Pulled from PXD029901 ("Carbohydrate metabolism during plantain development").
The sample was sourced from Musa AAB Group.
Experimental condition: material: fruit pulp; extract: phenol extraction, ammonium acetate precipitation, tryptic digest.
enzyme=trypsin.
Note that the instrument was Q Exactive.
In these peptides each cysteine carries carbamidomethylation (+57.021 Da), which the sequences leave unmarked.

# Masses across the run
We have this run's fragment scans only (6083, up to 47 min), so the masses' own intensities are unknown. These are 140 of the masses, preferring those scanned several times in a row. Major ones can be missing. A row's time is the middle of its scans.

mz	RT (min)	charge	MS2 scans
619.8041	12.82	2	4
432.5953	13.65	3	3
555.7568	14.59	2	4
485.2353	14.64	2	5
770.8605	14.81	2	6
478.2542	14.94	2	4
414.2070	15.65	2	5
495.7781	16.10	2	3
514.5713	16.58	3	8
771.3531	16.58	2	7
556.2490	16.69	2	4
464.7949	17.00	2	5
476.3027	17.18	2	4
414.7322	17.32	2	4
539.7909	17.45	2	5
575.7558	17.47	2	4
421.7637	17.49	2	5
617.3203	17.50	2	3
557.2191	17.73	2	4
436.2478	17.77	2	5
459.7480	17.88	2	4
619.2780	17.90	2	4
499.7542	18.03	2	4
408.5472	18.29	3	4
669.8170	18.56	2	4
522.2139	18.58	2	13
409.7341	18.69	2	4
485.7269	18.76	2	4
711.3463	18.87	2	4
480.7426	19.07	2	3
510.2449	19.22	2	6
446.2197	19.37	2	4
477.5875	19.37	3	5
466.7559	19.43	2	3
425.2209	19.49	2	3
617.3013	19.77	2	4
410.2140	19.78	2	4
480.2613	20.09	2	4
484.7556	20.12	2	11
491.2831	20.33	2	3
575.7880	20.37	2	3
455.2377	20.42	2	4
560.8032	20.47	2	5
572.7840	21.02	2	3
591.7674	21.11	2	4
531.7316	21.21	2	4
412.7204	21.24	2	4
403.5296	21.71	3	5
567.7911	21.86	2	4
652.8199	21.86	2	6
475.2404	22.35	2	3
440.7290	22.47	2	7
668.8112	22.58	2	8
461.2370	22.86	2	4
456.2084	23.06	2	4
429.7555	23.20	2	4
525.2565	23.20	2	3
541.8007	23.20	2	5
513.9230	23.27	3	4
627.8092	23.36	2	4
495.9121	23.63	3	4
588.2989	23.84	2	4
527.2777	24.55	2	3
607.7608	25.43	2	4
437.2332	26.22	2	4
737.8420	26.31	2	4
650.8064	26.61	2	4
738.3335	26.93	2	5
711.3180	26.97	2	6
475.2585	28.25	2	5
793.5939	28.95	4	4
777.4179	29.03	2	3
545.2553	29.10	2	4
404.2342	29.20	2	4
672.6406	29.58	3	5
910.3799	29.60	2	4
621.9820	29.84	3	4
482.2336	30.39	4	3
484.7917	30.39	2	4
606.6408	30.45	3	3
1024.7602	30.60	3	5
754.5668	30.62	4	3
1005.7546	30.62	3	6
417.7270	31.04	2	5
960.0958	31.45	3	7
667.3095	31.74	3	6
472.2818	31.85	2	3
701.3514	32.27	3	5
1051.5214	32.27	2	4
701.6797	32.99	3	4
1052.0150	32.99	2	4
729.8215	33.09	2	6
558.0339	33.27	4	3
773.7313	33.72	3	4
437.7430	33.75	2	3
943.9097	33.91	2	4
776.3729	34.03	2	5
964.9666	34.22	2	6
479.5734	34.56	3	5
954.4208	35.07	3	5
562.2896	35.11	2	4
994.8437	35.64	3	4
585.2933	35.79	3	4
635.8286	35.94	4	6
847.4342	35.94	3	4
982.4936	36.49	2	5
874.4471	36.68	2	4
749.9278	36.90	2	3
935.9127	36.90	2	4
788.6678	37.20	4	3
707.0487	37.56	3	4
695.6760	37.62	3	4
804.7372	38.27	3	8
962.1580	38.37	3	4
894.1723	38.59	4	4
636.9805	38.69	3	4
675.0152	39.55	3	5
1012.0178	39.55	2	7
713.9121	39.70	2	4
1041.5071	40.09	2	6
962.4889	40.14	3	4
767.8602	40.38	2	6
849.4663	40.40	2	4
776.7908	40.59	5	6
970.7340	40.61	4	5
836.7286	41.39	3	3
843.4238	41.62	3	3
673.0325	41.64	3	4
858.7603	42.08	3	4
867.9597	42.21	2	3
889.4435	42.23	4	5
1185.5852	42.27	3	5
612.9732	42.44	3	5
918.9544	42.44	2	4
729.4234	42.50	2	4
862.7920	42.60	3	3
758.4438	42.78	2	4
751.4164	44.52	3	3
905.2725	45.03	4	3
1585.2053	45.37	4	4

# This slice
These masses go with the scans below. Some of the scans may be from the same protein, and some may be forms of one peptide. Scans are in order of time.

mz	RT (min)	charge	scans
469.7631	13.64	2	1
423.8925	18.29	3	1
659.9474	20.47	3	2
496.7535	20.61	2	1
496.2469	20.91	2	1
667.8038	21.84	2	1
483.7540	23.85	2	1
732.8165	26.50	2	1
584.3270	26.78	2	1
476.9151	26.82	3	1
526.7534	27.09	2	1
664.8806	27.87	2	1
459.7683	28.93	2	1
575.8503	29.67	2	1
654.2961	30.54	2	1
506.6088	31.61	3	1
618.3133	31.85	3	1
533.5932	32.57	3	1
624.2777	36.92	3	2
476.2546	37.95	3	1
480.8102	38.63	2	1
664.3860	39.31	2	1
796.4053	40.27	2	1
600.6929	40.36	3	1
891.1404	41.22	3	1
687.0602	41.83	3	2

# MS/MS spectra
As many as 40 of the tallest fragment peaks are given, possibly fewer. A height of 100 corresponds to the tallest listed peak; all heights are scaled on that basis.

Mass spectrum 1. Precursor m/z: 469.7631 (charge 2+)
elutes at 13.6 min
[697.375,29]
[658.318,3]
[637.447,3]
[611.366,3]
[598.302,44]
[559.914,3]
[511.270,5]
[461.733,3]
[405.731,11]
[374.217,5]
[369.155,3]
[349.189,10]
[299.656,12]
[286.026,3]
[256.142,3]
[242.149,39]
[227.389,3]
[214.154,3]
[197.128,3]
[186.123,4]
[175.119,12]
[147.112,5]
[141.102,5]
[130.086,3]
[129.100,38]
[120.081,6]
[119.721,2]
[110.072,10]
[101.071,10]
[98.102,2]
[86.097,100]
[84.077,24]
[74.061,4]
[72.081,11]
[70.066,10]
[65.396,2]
ID: GAIVSHAQR (confidence 99%)
Protein: Alanine aminotransferase 2 (GSMUA_64320.1, A0A804I0W3, Musa acuminata)
Identified fragments:
72.081: imm. V
86.097: imm. L/I
101.071: a2
110.072: imm. H
175.119: y1
214.154: a3
242.149: b3
256.142: y4++
299.656: y5++
349.189: y6++
374.217: y3
405.731: y7++
511.270: y4
598.302: y5
697.375: y6

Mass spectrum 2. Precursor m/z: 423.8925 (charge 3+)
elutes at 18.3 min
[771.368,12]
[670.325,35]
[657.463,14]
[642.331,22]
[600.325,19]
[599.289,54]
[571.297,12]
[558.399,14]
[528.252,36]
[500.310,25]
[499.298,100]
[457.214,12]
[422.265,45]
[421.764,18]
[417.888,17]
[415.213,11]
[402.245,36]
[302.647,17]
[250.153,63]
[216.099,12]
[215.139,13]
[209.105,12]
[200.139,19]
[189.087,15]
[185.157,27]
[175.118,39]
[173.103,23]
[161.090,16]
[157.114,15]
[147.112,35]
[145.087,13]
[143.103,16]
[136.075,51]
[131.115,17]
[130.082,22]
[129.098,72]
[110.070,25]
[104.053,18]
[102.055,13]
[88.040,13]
ID: RGEGGAAATPGGLR (confidence 99%)
Protein: (wild Malaysian banana) hypothetical protein (GSMUA_215160.1, A0A8D7AMH0, Musa acuminata)
Identified fragments:
102.055: imm. E
175.118: y1
250.153: y5++
402.245: y4
417.888: precursor-H2O+++
457.214: b5
499.298: y5
528.252: b6
571.297: a7
599.289: b7
642.331: a8
670.325: b8
771.368: b9

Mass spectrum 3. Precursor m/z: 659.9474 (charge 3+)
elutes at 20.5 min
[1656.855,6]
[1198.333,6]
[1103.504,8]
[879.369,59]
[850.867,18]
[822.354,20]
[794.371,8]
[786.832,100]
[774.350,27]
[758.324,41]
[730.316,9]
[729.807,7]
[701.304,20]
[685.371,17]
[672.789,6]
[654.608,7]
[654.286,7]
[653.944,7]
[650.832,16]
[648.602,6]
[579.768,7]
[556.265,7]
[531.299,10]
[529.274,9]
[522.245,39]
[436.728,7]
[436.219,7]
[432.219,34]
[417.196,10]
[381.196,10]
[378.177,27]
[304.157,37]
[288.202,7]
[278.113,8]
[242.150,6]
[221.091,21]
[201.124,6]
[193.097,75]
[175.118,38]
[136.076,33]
ID: GYGGAGGGGGEDGDADRPQER (confidence 99%)
Protein: (wild Malaysian banana) hypothetical protein (GSMUA_174350.1, A0A804JLB9, Musa acuminata)
Identified fragments:
136.076: imm. Y
175.118: y1
193.097: a2
221.091: b2
278.113: b3
304.157: y2
432.219: y3
436.219: y7++
522.245: y9++
529.274: y4
579.768: y10++
653.944: precursor-H2O+++
672.789: y12++
685.371: y5
701.304: y13++
729.807: y14++
758.324: y15++
786.832: y16++
822.354: y17++
850.867: y18++
879.369: y19++

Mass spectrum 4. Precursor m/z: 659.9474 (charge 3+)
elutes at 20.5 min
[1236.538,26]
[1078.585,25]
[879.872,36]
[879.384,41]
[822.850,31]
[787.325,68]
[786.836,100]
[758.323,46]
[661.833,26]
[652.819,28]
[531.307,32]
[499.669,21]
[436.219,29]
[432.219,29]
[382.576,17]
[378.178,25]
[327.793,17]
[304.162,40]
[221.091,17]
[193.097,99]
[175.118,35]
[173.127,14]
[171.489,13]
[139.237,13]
Same precursor as scan 3 and at about the same time. Recurring here: that scan's b2, y1, y2, y3, y7++, y15++, y16++ and y19++.
ID: GYGGAGGGGGEDGDADRPQER (confidence 90%)
Protein: (wild Malaysian banana) hypothetical protein (GSMUA_174350.1, A0A804JLB9, Musa acuminata)
Identified fragments:
175.118: y1
193.097: a2
221.091: b2
304.162: y2
432.219: y3
436.219: y7++
758.323: y15++
786.836: y16++
879.384: y19++

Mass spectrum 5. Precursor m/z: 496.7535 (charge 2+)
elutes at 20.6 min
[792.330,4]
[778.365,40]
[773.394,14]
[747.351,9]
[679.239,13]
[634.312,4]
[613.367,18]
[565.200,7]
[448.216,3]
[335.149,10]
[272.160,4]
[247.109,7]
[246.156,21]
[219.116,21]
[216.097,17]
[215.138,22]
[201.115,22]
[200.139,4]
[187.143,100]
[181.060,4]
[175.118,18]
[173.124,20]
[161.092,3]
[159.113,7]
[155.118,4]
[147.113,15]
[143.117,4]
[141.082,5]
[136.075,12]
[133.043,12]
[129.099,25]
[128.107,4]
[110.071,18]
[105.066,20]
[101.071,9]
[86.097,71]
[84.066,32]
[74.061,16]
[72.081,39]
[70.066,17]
ID: TLGSSVSDAR (confidence 99%)
Protein: (wild Malaysian banana) hypothetical protein (GSMUA_335600.1, A0A804K1V3, Musa acuminata)
Identified fragments:
72.081: imm. V
74.061: a1
86.097: imm. L/I
175.118: y1
187.143: a2
215.138: b2
246.156: y2
272.160: b3
448.216: y4
634.312: y6
747.351: b8
778.365: y8

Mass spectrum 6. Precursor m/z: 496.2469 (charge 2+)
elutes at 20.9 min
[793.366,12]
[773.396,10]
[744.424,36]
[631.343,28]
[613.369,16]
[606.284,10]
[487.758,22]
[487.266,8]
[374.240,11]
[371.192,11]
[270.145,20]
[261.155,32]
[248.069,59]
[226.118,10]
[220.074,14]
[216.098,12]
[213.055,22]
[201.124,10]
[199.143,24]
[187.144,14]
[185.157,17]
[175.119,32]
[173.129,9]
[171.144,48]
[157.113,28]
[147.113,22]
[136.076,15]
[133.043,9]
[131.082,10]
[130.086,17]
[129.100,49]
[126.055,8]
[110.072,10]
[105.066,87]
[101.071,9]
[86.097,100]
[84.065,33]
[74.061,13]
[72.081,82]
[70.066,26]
ID: SCIEQINK (confidence 99%)
Protein: (wild Malaysian banana) hypothetical protein (GSMUA_21810.1, A0A804L3U5, Musa acuminata)
Identified fragments:
86.097: imm. L/I
101.071: imm. Q
130.086: y1-NH3
133.043: imm. C(cam)
147.113: y1
220.074: a2
248.069: b2
261.155: y2
371.192: IEQ internal
374.240: y3
631.343: y5
744.424: y6

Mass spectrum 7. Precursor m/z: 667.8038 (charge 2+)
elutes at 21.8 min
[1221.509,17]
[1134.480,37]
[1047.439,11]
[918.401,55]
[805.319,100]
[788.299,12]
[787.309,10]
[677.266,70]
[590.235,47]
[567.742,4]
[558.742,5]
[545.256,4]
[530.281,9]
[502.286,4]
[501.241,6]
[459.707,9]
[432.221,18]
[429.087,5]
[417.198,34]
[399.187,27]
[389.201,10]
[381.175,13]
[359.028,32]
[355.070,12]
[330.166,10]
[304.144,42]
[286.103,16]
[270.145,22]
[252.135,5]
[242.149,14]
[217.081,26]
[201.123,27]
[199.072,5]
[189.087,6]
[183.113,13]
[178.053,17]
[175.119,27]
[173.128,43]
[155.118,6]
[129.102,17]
ID: none found

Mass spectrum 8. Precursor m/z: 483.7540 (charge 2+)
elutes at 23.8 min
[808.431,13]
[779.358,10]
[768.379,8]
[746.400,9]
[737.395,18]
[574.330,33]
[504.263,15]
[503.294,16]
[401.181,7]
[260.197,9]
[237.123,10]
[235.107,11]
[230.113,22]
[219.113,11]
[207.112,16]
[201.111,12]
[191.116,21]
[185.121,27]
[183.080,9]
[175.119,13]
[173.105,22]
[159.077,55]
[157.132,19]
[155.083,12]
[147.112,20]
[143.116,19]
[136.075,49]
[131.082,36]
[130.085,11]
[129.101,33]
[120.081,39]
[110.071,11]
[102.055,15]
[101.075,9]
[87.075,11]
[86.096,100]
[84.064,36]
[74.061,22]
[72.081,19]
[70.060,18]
ID: SAAYASLQR (confidence 99%)
Protein: (wild Malaysian banana) hypothetical protein (GSMUA_21810.1, A0A804L3U5, Musa acuminata)
Identified fragments:
86.096: imm. L/I
131.082: a2
136.075: imm. Y
159.077: b2
175.119: y1
207.112: AY-CO internal
230.113: b3
235.107: AY internal
503.294: y4
574.330: y5
737.395: y6
808.431: y7

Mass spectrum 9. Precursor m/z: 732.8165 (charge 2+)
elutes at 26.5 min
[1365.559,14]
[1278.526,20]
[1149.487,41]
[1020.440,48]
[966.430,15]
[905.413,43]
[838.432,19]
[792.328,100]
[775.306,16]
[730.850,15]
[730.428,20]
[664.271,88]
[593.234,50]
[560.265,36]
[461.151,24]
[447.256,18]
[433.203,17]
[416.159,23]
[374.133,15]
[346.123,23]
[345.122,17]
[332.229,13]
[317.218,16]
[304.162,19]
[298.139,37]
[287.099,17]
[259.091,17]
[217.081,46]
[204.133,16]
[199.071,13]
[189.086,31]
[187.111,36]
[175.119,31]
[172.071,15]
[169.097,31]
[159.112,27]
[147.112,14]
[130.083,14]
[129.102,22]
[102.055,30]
ID: VSEEDIQACEER (confidence 99%)
Protein: (wild Malaysian banana) hypothetical protein (GSMUA_153560.1, A0A804JDN7, Musa acuminata)
Identified fragments:
102.055: imm. E
159.112: a2
169.097: b2-H2O
175.119: y1
189.086: SE-CO internal
199.071: SE-H2O internal
217.081: SE internal
259.091: EE internal
298.139: b3-H2O
304.162: y2
346.123: SEE internal
433.203: y3
461.151: SEED internal
593.234: y4
664.271: y5
775.306: y6-NH3
792.328: y6
905.413: y7
1020.440: y8
1149.487: y9
1278.526: y10
1365.559: y11

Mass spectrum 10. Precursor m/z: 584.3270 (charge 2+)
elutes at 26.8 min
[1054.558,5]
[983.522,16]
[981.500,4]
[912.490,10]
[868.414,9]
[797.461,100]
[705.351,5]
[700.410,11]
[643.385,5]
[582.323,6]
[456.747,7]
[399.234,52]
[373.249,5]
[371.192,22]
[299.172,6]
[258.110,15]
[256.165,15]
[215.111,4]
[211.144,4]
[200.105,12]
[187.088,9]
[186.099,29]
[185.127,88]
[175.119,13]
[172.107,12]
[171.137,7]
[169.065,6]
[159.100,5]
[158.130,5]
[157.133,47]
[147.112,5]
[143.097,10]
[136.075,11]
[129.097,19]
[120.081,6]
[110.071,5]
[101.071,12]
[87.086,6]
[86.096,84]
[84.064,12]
ID: IAADPGGNVVVR (confidence 99%)
Protein: (wild Malaysian banana) hypothetical protein (GSMUA_06520.1, A0A804L9A1, Musa acuminata)
Identified fragments:
86.096: imm. L/I
157.133: a2
175.119: y1
185.127: b2
256.165: b3
258.110: AAD internal
371.192: b4
373.249: y3
399.234: y8++
456.747: y9++
643.385: y6
700.410: y7
797.461: y8
912.490: y9
983.522: y10
1054.558: y11
Probably mixed in: GQIYDVTQSR (2+, m/z 583.79): b3 299.172, y6 705.351, y7 868.414, y8 981.500

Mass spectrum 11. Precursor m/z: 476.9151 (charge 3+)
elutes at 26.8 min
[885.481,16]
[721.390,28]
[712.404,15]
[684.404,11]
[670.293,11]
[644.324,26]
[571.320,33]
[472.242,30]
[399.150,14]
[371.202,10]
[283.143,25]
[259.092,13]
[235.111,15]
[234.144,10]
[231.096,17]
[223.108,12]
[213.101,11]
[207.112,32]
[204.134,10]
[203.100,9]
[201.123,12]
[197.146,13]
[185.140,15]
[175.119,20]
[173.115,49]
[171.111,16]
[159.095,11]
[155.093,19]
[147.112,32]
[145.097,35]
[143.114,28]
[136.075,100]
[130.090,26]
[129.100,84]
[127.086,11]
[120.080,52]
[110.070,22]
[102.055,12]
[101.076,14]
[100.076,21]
ID: ATEELSNIVTHSK (confidence 99%)
Protein: (wild Malaysian banana) hypothetical protein (GSMUA_212010.1, A0A804IA26, Musa acuminata)
Identified fragments:
102.055: imm. E
110.070: imm. H
145.097: a2
147.112: y1
234.144: y2
371.202: y3
571.320: y5
684.404: y6
885.481: y8

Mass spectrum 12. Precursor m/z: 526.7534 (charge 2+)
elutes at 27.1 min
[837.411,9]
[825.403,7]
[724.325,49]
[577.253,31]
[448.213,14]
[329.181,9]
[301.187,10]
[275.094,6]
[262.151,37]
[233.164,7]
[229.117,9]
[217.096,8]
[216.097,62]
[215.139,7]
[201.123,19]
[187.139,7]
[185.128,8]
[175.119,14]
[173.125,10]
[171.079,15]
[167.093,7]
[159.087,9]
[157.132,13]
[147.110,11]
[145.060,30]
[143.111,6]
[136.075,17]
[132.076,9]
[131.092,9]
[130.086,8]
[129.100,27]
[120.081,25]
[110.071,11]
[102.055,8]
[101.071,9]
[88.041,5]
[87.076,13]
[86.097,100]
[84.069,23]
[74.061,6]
ID: SGALFEADSR (confidence 99%)
Protein: Uncharacterized protein (A0A804IJK7, Musa acuminata)
Identified fragments:
86.097: imm. L/I
88.041: imm. D
102.055: imm. E
120.081: imm. F
145.060: b2
157.132: AL-CO internal
175.119: y1
185.128: AL internal
216.097: b3
262.151: y2
301.187: a4
329.181: b4
448.213: y4
577.253: y5
724.325: y6
837.411: y7

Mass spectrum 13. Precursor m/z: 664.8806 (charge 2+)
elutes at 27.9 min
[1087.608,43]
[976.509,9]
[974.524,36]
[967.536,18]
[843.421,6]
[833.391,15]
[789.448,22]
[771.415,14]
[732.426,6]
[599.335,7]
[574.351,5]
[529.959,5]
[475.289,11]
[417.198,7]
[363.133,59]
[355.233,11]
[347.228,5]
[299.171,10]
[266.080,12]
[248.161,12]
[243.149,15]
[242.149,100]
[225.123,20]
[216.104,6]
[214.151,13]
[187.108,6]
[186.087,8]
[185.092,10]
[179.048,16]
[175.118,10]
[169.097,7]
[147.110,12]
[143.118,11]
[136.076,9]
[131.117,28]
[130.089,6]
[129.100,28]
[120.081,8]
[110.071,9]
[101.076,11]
ID: IQLGQGSAVQVTK (confidence 99%)
Protein: (wild Malaysian banana) hypothetical protein (GSMUA_317250.1, A0A804KW36, Musa acuminata)
Identified fragments:
130.089: y1-NH3
147.110: y1
186.087: GQ internal
214.151: a2
225.123: b2-NH3
242.149: b2
248.161: y2
299.171: QLG internal
347.228: y3
355.233: b3
475.289: y4
574.351: y5
599.335: y12-H2O++
732.426: y7
789.448: y8
974.524: y10
1087.608: y11

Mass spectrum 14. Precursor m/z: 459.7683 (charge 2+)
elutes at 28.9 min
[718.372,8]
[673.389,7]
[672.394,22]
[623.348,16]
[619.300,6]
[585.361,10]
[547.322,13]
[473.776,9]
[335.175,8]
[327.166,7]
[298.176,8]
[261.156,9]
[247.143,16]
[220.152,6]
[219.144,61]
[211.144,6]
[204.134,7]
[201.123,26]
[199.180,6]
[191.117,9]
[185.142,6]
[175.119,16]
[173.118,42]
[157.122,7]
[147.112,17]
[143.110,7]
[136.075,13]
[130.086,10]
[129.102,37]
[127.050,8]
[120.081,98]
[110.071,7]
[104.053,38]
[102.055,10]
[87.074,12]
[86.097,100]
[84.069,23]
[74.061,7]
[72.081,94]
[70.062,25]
ID: VFSPLVEK (confidence 90%)
Protein: 4-hydroxy-3-methylbut-2-en-1-yl diphosphate synthase (ferredoxin), chloroplastic (GSMUA_288140.1, A0A804HQ57, Musa acuminata)
Identified fragments:
70.062: imm. P
72.081: imm. V
86.097: imm. L/I
102.055: imm. E
120.081: imm. F
129.102: y1-H2O
130.086: y1-NH3
147.112: y1
211.144: PL internal
247.143: b2
298.176: SPL internal
585.361: y5
672.394: y6

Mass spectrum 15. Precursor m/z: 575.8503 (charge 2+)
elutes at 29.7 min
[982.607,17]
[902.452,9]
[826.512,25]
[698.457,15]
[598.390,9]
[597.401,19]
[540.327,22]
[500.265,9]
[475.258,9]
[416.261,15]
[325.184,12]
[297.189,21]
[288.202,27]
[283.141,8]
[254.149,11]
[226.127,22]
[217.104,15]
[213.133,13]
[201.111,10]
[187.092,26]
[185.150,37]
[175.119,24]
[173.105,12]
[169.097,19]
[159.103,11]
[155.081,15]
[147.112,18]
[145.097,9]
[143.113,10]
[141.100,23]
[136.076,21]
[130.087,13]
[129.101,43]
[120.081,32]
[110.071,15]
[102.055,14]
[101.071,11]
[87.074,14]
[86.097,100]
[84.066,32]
ID: APGVQTPIIVR (confidence 99%)
Protein: Catalase (GSMUA_347390.1, A0A8D7EWB8, Musa acuminata)
Identified fragments:
86.097: imm. L/I
101.071: imm. Q
141.100: a2
169.097: b2
175.119: y1
254.149: PGV internal
297.189: a4
325.184: b4
540.327: y10++
597.401: y5
698.457: y6
826.512: y7
982.607: y9

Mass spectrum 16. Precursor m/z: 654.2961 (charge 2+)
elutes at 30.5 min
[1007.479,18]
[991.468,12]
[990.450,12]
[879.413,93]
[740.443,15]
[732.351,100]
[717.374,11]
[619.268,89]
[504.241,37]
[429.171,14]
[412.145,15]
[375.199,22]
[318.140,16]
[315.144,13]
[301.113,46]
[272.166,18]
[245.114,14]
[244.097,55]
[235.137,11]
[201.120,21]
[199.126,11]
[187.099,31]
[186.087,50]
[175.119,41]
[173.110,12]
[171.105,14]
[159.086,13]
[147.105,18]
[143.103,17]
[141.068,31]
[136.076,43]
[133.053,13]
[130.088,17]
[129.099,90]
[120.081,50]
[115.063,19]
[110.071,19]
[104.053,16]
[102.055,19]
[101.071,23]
ID: GGADQFIDEAER (confidence 99%)
Protein: T-complex protein 1 subunit eta (GSMUA_98940.1, A0A804K876, Musa acuminata)
Identified fragments:
101.071: imm. Q
102.055: imm. E
120.081: imm. F
175.119: y1
186.087: b3
301.113: b4
375.199: y3
412.145: b5-NH3
429.171: b5
504.241: y4
619.268: y5
732.351: y6
879.413: y7
990.450: y8-NH3
1007.479: y8

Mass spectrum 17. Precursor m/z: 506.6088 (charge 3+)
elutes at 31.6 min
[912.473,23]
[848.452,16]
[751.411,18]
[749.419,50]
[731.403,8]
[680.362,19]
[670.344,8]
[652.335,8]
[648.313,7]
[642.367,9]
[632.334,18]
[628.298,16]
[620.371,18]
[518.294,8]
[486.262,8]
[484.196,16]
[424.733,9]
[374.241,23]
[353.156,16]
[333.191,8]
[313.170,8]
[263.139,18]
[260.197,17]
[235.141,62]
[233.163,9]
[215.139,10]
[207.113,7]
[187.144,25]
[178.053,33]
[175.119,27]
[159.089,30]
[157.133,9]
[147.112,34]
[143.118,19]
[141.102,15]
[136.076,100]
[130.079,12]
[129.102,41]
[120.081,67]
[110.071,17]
ID: TIRDPSPAYAWLK (confidence 99%)
Protein: Uncharacterized protein (A0A804IJK7, Musa acuminata)
Identified fragments:
129.102: y1-H2O
136.076: imm. Y
147.112: y1
159.089: imm. W
187.144: a2
215.139: b2
260.197: y2
424.733: y7++
486.262: b4
652.335: y11++
670.344: b6
680.362: y5
751.411: y6
848.452: y7

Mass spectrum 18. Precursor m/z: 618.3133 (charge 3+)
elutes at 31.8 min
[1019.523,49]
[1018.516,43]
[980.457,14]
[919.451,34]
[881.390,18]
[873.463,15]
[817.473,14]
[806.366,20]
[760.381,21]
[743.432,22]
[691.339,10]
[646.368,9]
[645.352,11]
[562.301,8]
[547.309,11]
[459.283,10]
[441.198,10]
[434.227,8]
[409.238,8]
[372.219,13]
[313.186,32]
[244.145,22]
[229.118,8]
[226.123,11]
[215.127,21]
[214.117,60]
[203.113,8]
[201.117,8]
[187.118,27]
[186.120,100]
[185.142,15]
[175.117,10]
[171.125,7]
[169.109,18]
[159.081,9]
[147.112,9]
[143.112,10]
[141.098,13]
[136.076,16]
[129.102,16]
ID: VQHIQCDVLDAADAVAK (confidence 90%)
Protein: (wild Malaysian banana) hypothetical protein (GSMUA_123130.1, A0A804IQM2, Musa acuminata)
Identified fragments:
129.102: y1-H2O
147.112: y1
441.198: b7++
645.352: y7
760.381: y8
873.463: y9
881.390: b7
980.457: b8

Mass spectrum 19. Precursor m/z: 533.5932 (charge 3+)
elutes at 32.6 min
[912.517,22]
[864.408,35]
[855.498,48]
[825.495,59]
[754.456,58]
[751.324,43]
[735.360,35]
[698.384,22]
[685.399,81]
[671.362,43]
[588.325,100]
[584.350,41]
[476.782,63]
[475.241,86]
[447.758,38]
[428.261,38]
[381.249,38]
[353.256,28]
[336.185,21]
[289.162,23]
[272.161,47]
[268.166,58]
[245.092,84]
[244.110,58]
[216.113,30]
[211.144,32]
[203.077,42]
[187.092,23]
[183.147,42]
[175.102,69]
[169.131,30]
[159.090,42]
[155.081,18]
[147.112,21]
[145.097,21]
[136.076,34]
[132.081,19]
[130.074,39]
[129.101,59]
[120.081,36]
ID: unidentified

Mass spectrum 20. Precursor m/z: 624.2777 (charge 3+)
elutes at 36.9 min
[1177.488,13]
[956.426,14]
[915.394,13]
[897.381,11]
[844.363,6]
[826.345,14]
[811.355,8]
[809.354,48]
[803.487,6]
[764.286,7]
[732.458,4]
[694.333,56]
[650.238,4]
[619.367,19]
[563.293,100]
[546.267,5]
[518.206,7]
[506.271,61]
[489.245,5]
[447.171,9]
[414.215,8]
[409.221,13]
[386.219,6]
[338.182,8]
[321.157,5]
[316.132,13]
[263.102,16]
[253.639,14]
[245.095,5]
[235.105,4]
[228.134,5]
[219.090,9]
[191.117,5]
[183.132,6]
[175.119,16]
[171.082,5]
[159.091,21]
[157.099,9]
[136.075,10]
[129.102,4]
ID: no peptide assigned

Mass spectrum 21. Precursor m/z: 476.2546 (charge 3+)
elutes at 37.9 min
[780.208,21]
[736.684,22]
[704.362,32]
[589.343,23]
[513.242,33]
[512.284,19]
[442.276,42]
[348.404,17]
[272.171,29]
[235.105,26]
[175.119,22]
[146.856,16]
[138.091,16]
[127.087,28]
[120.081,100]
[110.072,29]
ID: LHFDPLDFGIPR (confidence 99%)
Protein: anthranilate phosphoribosyltransferase (MUK42_24526, A0A9E7JEQ4, Musa troglodytarum)
Identified fragments:
110.072: imm. H
120.081: imm. F
175.119: y1
272.171: y2
442.276: y4
513.242: b4
589.343: y5
704.362: y6

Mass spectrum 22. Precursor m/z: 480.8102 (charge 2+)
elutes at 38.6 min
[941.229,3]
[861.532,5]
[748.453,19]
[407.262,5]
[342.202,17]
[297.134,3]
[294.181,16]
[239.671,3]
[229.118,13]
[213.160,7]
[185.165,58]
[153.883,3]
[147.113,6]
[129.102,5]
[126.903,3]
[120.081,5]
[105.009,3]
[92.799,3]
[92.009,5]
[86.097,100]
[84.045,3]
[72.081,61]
ID: VIDLLLFK (confidence 99%)
Protein: (wild Malaysian banana) hypothetical protein (GSMUA_212010.1, A0A804IA26, Musa acuminata)
Identified fragments:
72.081: imm. V
86.097: imm. L/I
120.081: imm. F
129.102: y1-H2O
147.113: y1
185.165: a2
213.160: b2
229.118: ID internal
294.181: y2
342.202: IDL internal
407.262: y3
748.453: y6
861.532: y7

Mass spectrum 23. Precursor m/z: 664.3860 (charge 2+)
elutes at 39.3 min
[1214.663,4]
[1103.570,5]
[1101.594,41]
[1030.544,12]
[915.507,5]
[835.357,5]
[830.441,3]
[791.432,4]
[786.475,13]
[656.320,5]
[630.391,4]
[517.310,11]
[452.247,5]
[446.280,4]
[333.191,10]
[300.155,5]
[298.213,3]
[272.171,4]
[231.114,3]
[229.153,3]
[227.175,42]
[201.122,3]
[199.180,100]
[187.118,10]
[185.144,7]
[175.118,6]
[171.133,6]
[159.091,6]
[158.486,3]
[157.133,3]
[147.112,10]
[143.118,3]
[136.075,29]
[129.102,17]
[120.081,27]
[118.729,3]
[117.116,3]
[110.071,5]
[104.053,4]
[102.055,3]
ID: IIADEGVLALWK (confidence 99%)
Protein: (wild Malaysian banana) hypothetical protein (GSMUA_317250.1, A0A804KW36, Musa acuminata)
Identified fragments:
102.055: imm. E
129.102: y1-H2O
147.112: y1
159.091: imm. W
199.180: a2
227.175: b2
298.213: b3
300.155: IAD internal
333.191: y2
446.280: y3
517.310: y4
630.391: y5
786.475: y7
1030.544: y9
1101.594: y10
1214.663: y11

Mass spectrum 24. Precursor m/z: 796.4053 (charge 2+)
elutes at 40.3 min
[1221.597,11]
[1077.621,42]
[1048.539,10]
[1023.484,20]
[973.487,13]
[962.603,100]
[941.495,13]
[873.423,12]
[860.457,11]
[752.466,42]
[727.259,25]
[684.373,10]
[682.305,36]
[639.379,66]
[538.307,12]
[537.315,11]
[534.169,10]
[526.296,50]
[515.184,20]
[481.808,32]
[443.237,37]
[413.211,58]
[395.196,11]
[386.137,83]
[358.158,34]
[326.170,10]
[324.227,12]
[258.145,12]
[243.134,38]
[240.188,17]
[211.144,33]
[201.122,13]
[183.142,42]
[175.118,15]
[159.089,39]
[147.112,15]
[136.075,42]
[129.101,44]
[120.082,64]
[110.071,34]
ID: unassigned

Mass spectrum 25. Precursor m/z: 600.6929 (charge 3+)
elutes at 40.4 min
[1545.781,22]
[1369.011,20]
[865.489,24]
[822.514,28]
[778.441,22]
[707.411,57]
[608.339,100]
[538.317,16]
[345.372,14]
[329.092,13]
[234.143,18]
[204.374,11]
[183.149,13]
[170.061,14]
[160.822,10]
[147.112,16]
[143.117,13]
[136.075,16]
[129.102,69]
ID: VKPDVLLGLSAVGGLFSK (confidence 90%)
Protein: Malic enzyme (GSMUA_47960.1, A0A8D7ATI3, Musa acuminata)
Identified fragments:
129.102: y1-H2O
147.112: y1
234.143: y2
608.339: y6
707.411: y7
778.441: y8
822.514: b8
865.489: y9

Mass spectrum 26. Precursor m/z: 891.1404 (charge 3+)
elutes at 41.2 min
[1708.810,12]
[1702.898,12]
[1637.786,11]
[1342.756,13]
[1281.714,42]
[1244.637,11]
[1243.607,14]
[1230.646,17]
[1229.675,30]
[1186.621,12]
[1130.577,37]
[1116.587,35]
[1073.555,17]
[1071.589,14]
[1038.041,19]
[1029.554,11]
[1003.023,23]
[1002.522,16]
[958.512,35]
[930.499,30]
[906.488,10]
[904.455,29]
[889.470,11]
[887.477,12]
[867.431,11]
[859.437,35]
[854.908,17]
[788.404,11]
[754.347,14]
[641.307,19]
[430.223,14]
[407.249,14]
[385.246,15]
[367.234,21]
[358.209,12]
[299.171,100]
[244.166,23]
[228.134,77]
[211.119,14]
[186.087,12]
ID: INAINAATEASCLILSVDETVKNPK (confidence 99%)
Protein: T-complex protein 1 subunit eta (GSMUA_98940.1, A0A804K876, Musa acuminata)
Identified fragments:
186.087: NA internal
228.134: b2
244.166: y2
299.171: b3
358.209: y3
887.477: y16++
930.499: y8
1002.522: y18++
1003.023: y18++ M+1
1029.554: y9
1038.041: y19++
1073.555: y20++
1116.587: y10
1130.577: y21++
1229.675: y11
1342.756: y12
1702.898: y15

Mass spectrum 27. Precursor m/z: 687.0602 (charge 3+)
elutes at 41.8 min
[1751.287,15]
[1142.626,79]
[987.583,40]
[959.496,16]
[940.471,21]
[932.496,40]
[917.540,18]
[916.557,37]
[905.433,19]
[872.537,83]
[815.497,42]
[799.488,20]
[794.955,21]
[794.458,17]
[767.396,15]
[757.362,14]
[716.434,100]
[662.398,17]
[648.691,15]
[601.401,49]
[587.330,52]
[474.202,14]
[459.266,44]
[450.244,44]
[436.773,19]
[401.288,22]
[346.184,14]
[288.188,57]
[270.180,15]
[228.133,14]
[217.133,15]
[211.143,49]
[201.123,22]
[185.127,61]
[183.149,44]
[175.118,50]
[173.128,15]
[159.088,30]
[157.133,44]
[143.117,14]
ID: LAVGMPFKDLATVDSILLR (confidence 99%)
Protein: 4-hydroxy-3-methylbut-2-en-1-yl diphosphate synthase (ferredoxin), chloroplastic (GSMUA_288140.1, A0A804HQ57, Musa acuminata)
Identified fragments:
157.133: a2
175.118: y1
185.127: b2
228.133: AVG internal
401.288: y3
601.401: y5
716.434: y6
794.458: y14++
794.955: y14++ M+1
815.497: y7
916.557: y8
959.496: b9
987.583: y9

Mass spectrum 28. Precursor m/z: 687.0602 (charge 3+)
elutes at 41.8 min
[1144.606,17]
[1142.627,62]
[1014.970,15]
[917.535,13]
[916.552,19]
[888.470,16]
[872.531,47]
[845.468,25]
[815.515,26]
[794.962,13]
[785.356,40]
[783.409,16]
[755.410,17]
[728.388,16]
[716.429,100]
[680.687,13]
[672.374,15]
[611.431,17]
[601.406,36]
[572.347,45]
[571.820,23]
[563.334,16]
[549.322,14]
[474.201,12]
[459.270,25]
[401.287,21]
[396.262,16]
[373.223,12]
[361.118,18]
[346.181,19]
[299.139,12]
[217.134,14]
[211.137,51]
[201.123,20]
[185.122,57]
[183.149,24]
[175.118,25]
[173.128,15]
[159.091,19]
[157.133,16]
Same precursor as scan 27 and at about the same time. Shared peaks include that scan's y1, y3, y5, y6, y7 and y8.
ID: LAVGMPFKDLATVDSILLR (confidence 90%)
Protein: 4-hydroxy-3-methylbut-2-en-1-yl diphosphate synthase (ferredoxin), chloroplastic (GSMUA_288140.1, A0A804HQ57, Musa acuminata)
Identified fragments:
157.133: a2
175.118: y1
373.223: PFK internal
401.287: y3
601.406: y5
672.374: b13++
716.429: y6
815.515: y7
916.552: y8

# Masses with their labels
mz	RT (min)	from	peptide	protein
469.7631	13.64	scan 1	GAIVSHAQR	Alanine aminotransferase 2 (A0A804I0W3)
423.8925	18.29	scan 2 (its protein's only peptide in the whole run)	RGEGGAAATPGGLR	(wild Malaysian banana) hypothetical protein (A0A8D7AMH0) (rests on one peptide)
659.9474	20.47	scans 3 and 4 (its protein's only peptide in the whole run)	GYGGAGGGGGEDGDADRPQER	(wild Malaysian banana) hypothetical protein (A0A804JLB9) (rests on one peptide)
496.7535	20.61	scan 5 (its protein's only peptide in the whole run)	TLGSSVSDAR	(wild Malaysian banana) hypothetical protein (A0A804K1V3) (rests on one peptide)
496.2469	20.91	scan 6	SCIEQINK	(wild Malaysian banana) hypothetical protein (A0A804L3U5)
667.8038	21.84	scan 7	unlabelled	-
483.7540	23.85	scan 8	SAAYASLQR	(wild Malaysian banana) hypothetical protein (A0A804L3U5)
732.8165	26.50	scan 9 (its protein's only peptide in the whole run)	VSEEDIQACEER	(wild Malaysian banana) hypothetical protein (A0A804JDN7) (rests on one peptide)
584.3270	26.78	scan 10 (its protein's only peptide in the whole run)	IAADPGGNVVVR	(wild Malaysian banana) hypothetical protein (A0A804L9A1) (rests on one peptide)
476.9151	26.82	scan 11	ATEELSNIVTHSK	(wild Malaysian banana) hypothetical protein (A0A804IA26)
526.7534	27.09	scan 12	SGALFEADSR	Uncharacterized protein (A0A804IJK7)
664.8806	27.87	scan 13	IQLGQGSAVQVTK	(wild Malaysian banana) hypothetical protein (A0A804KW36)
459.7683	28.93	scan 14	VFSPLVEK	4-hydroxy-3-methylbut-2-en-1-yl diphosphate synthase (ferredoxin), chloroplastic (A0A804HQ57)
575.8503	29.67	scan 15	APGVQTPIIVR	Catalase (A0A8D7EWB8)
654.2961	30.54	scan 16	GGADQFIDEAER	T-complex protein 1 subunit eta (A0A804K876)
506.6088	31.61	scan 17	TIRDPSPAYAWLK	Uncharacterized protein (A0A804IJK7)
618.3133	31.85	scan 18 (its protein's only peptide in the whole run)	VQHIQCDVLDAADAVAK	(wild Malaysian banana) hypothetical protein (A0A804IQM2) (rests on one peptide)
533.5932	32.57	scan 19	unlabelled	-
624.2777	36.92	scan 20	unlabelled	-
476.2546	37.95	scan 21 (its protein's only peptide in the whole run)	LHFDPLDFGIPR	anthranilate phosphoribosyltransferase (A0A9E7JEQ4) (rests on one peptide)
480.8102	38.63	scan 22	VIDLLLFK	(wild Malaysian banana) hypothetical protein (A0A804IA26)
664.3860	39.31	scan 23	IIADEGVLALWK	(wild Malaysian banana) hypothetical protein (A0A804KW36)
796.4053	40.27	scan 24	unlabelled	-
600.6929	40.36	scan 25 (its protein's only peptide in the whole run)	VKPDVLLGLSAVGGLFSK	Malic enzyme (A0A8D7ATI3) (rests on one peptide)
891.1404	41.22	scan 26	INAINAATEASCLILSVDETVKNPK	T-complex protein 1 subunit eta (A0A804K876)
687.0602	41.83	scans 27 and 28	LAVGMPFKDLATVDSILLR	4-hydroxy-3-methylbut-2-en-1-yl diphosphate synthase (ferredoxin), chloroplastic (A0A804HQ57)

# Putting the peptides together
- Scans 6 and 8: 2 peptides of (wild Malaysian banana) hypothetical protein (GSMUA_21810.1, A0A804L3U5, Musa acuminata). These scans cover residues 43-51 and 496-503 of its 575 residues.
- Scans 11 and 22: 2 peptides of (wild Malaysian banana) hypothetical protein (GSMUA_212010.1, A0A804IA26, Musa acuminata). These scans cover residues 74-94 of its 134 residues.
- Scans 12 and 17: 2 peptides of Uncharacterized protein (A0A804IJK7, Musa acuminata). These scans cover residues 382-394 and 416-425 of its 457 residues.
- Scans 13 and 23: 2 peptides of (wild Malaysian banana) hypothetical protein (GSMUA_317250.1, A0A804KW36, Musa acuminata). These scans cover residues 44-56 and 159-170 of its 300 residues.
- Scans 14, 27 and 28: 2 peptides of 4-hydroxy-3-methylbut-2-en-1-yl diphosphate synthase (ferredoxin), chloroplastic (GSMUA_288140.1, A0A804HQ57, Musa acuminata). These scans cover residues 222-229 and 441-459 of its 745 residues.
- Scans 16 and 26: 2 peptides of T-complex protein 1 subunit eta (GSMUA_98940.1, A0A804K876, Musa acuminata). These scans cover residues 379-390 and 504-528 of its 562 residues.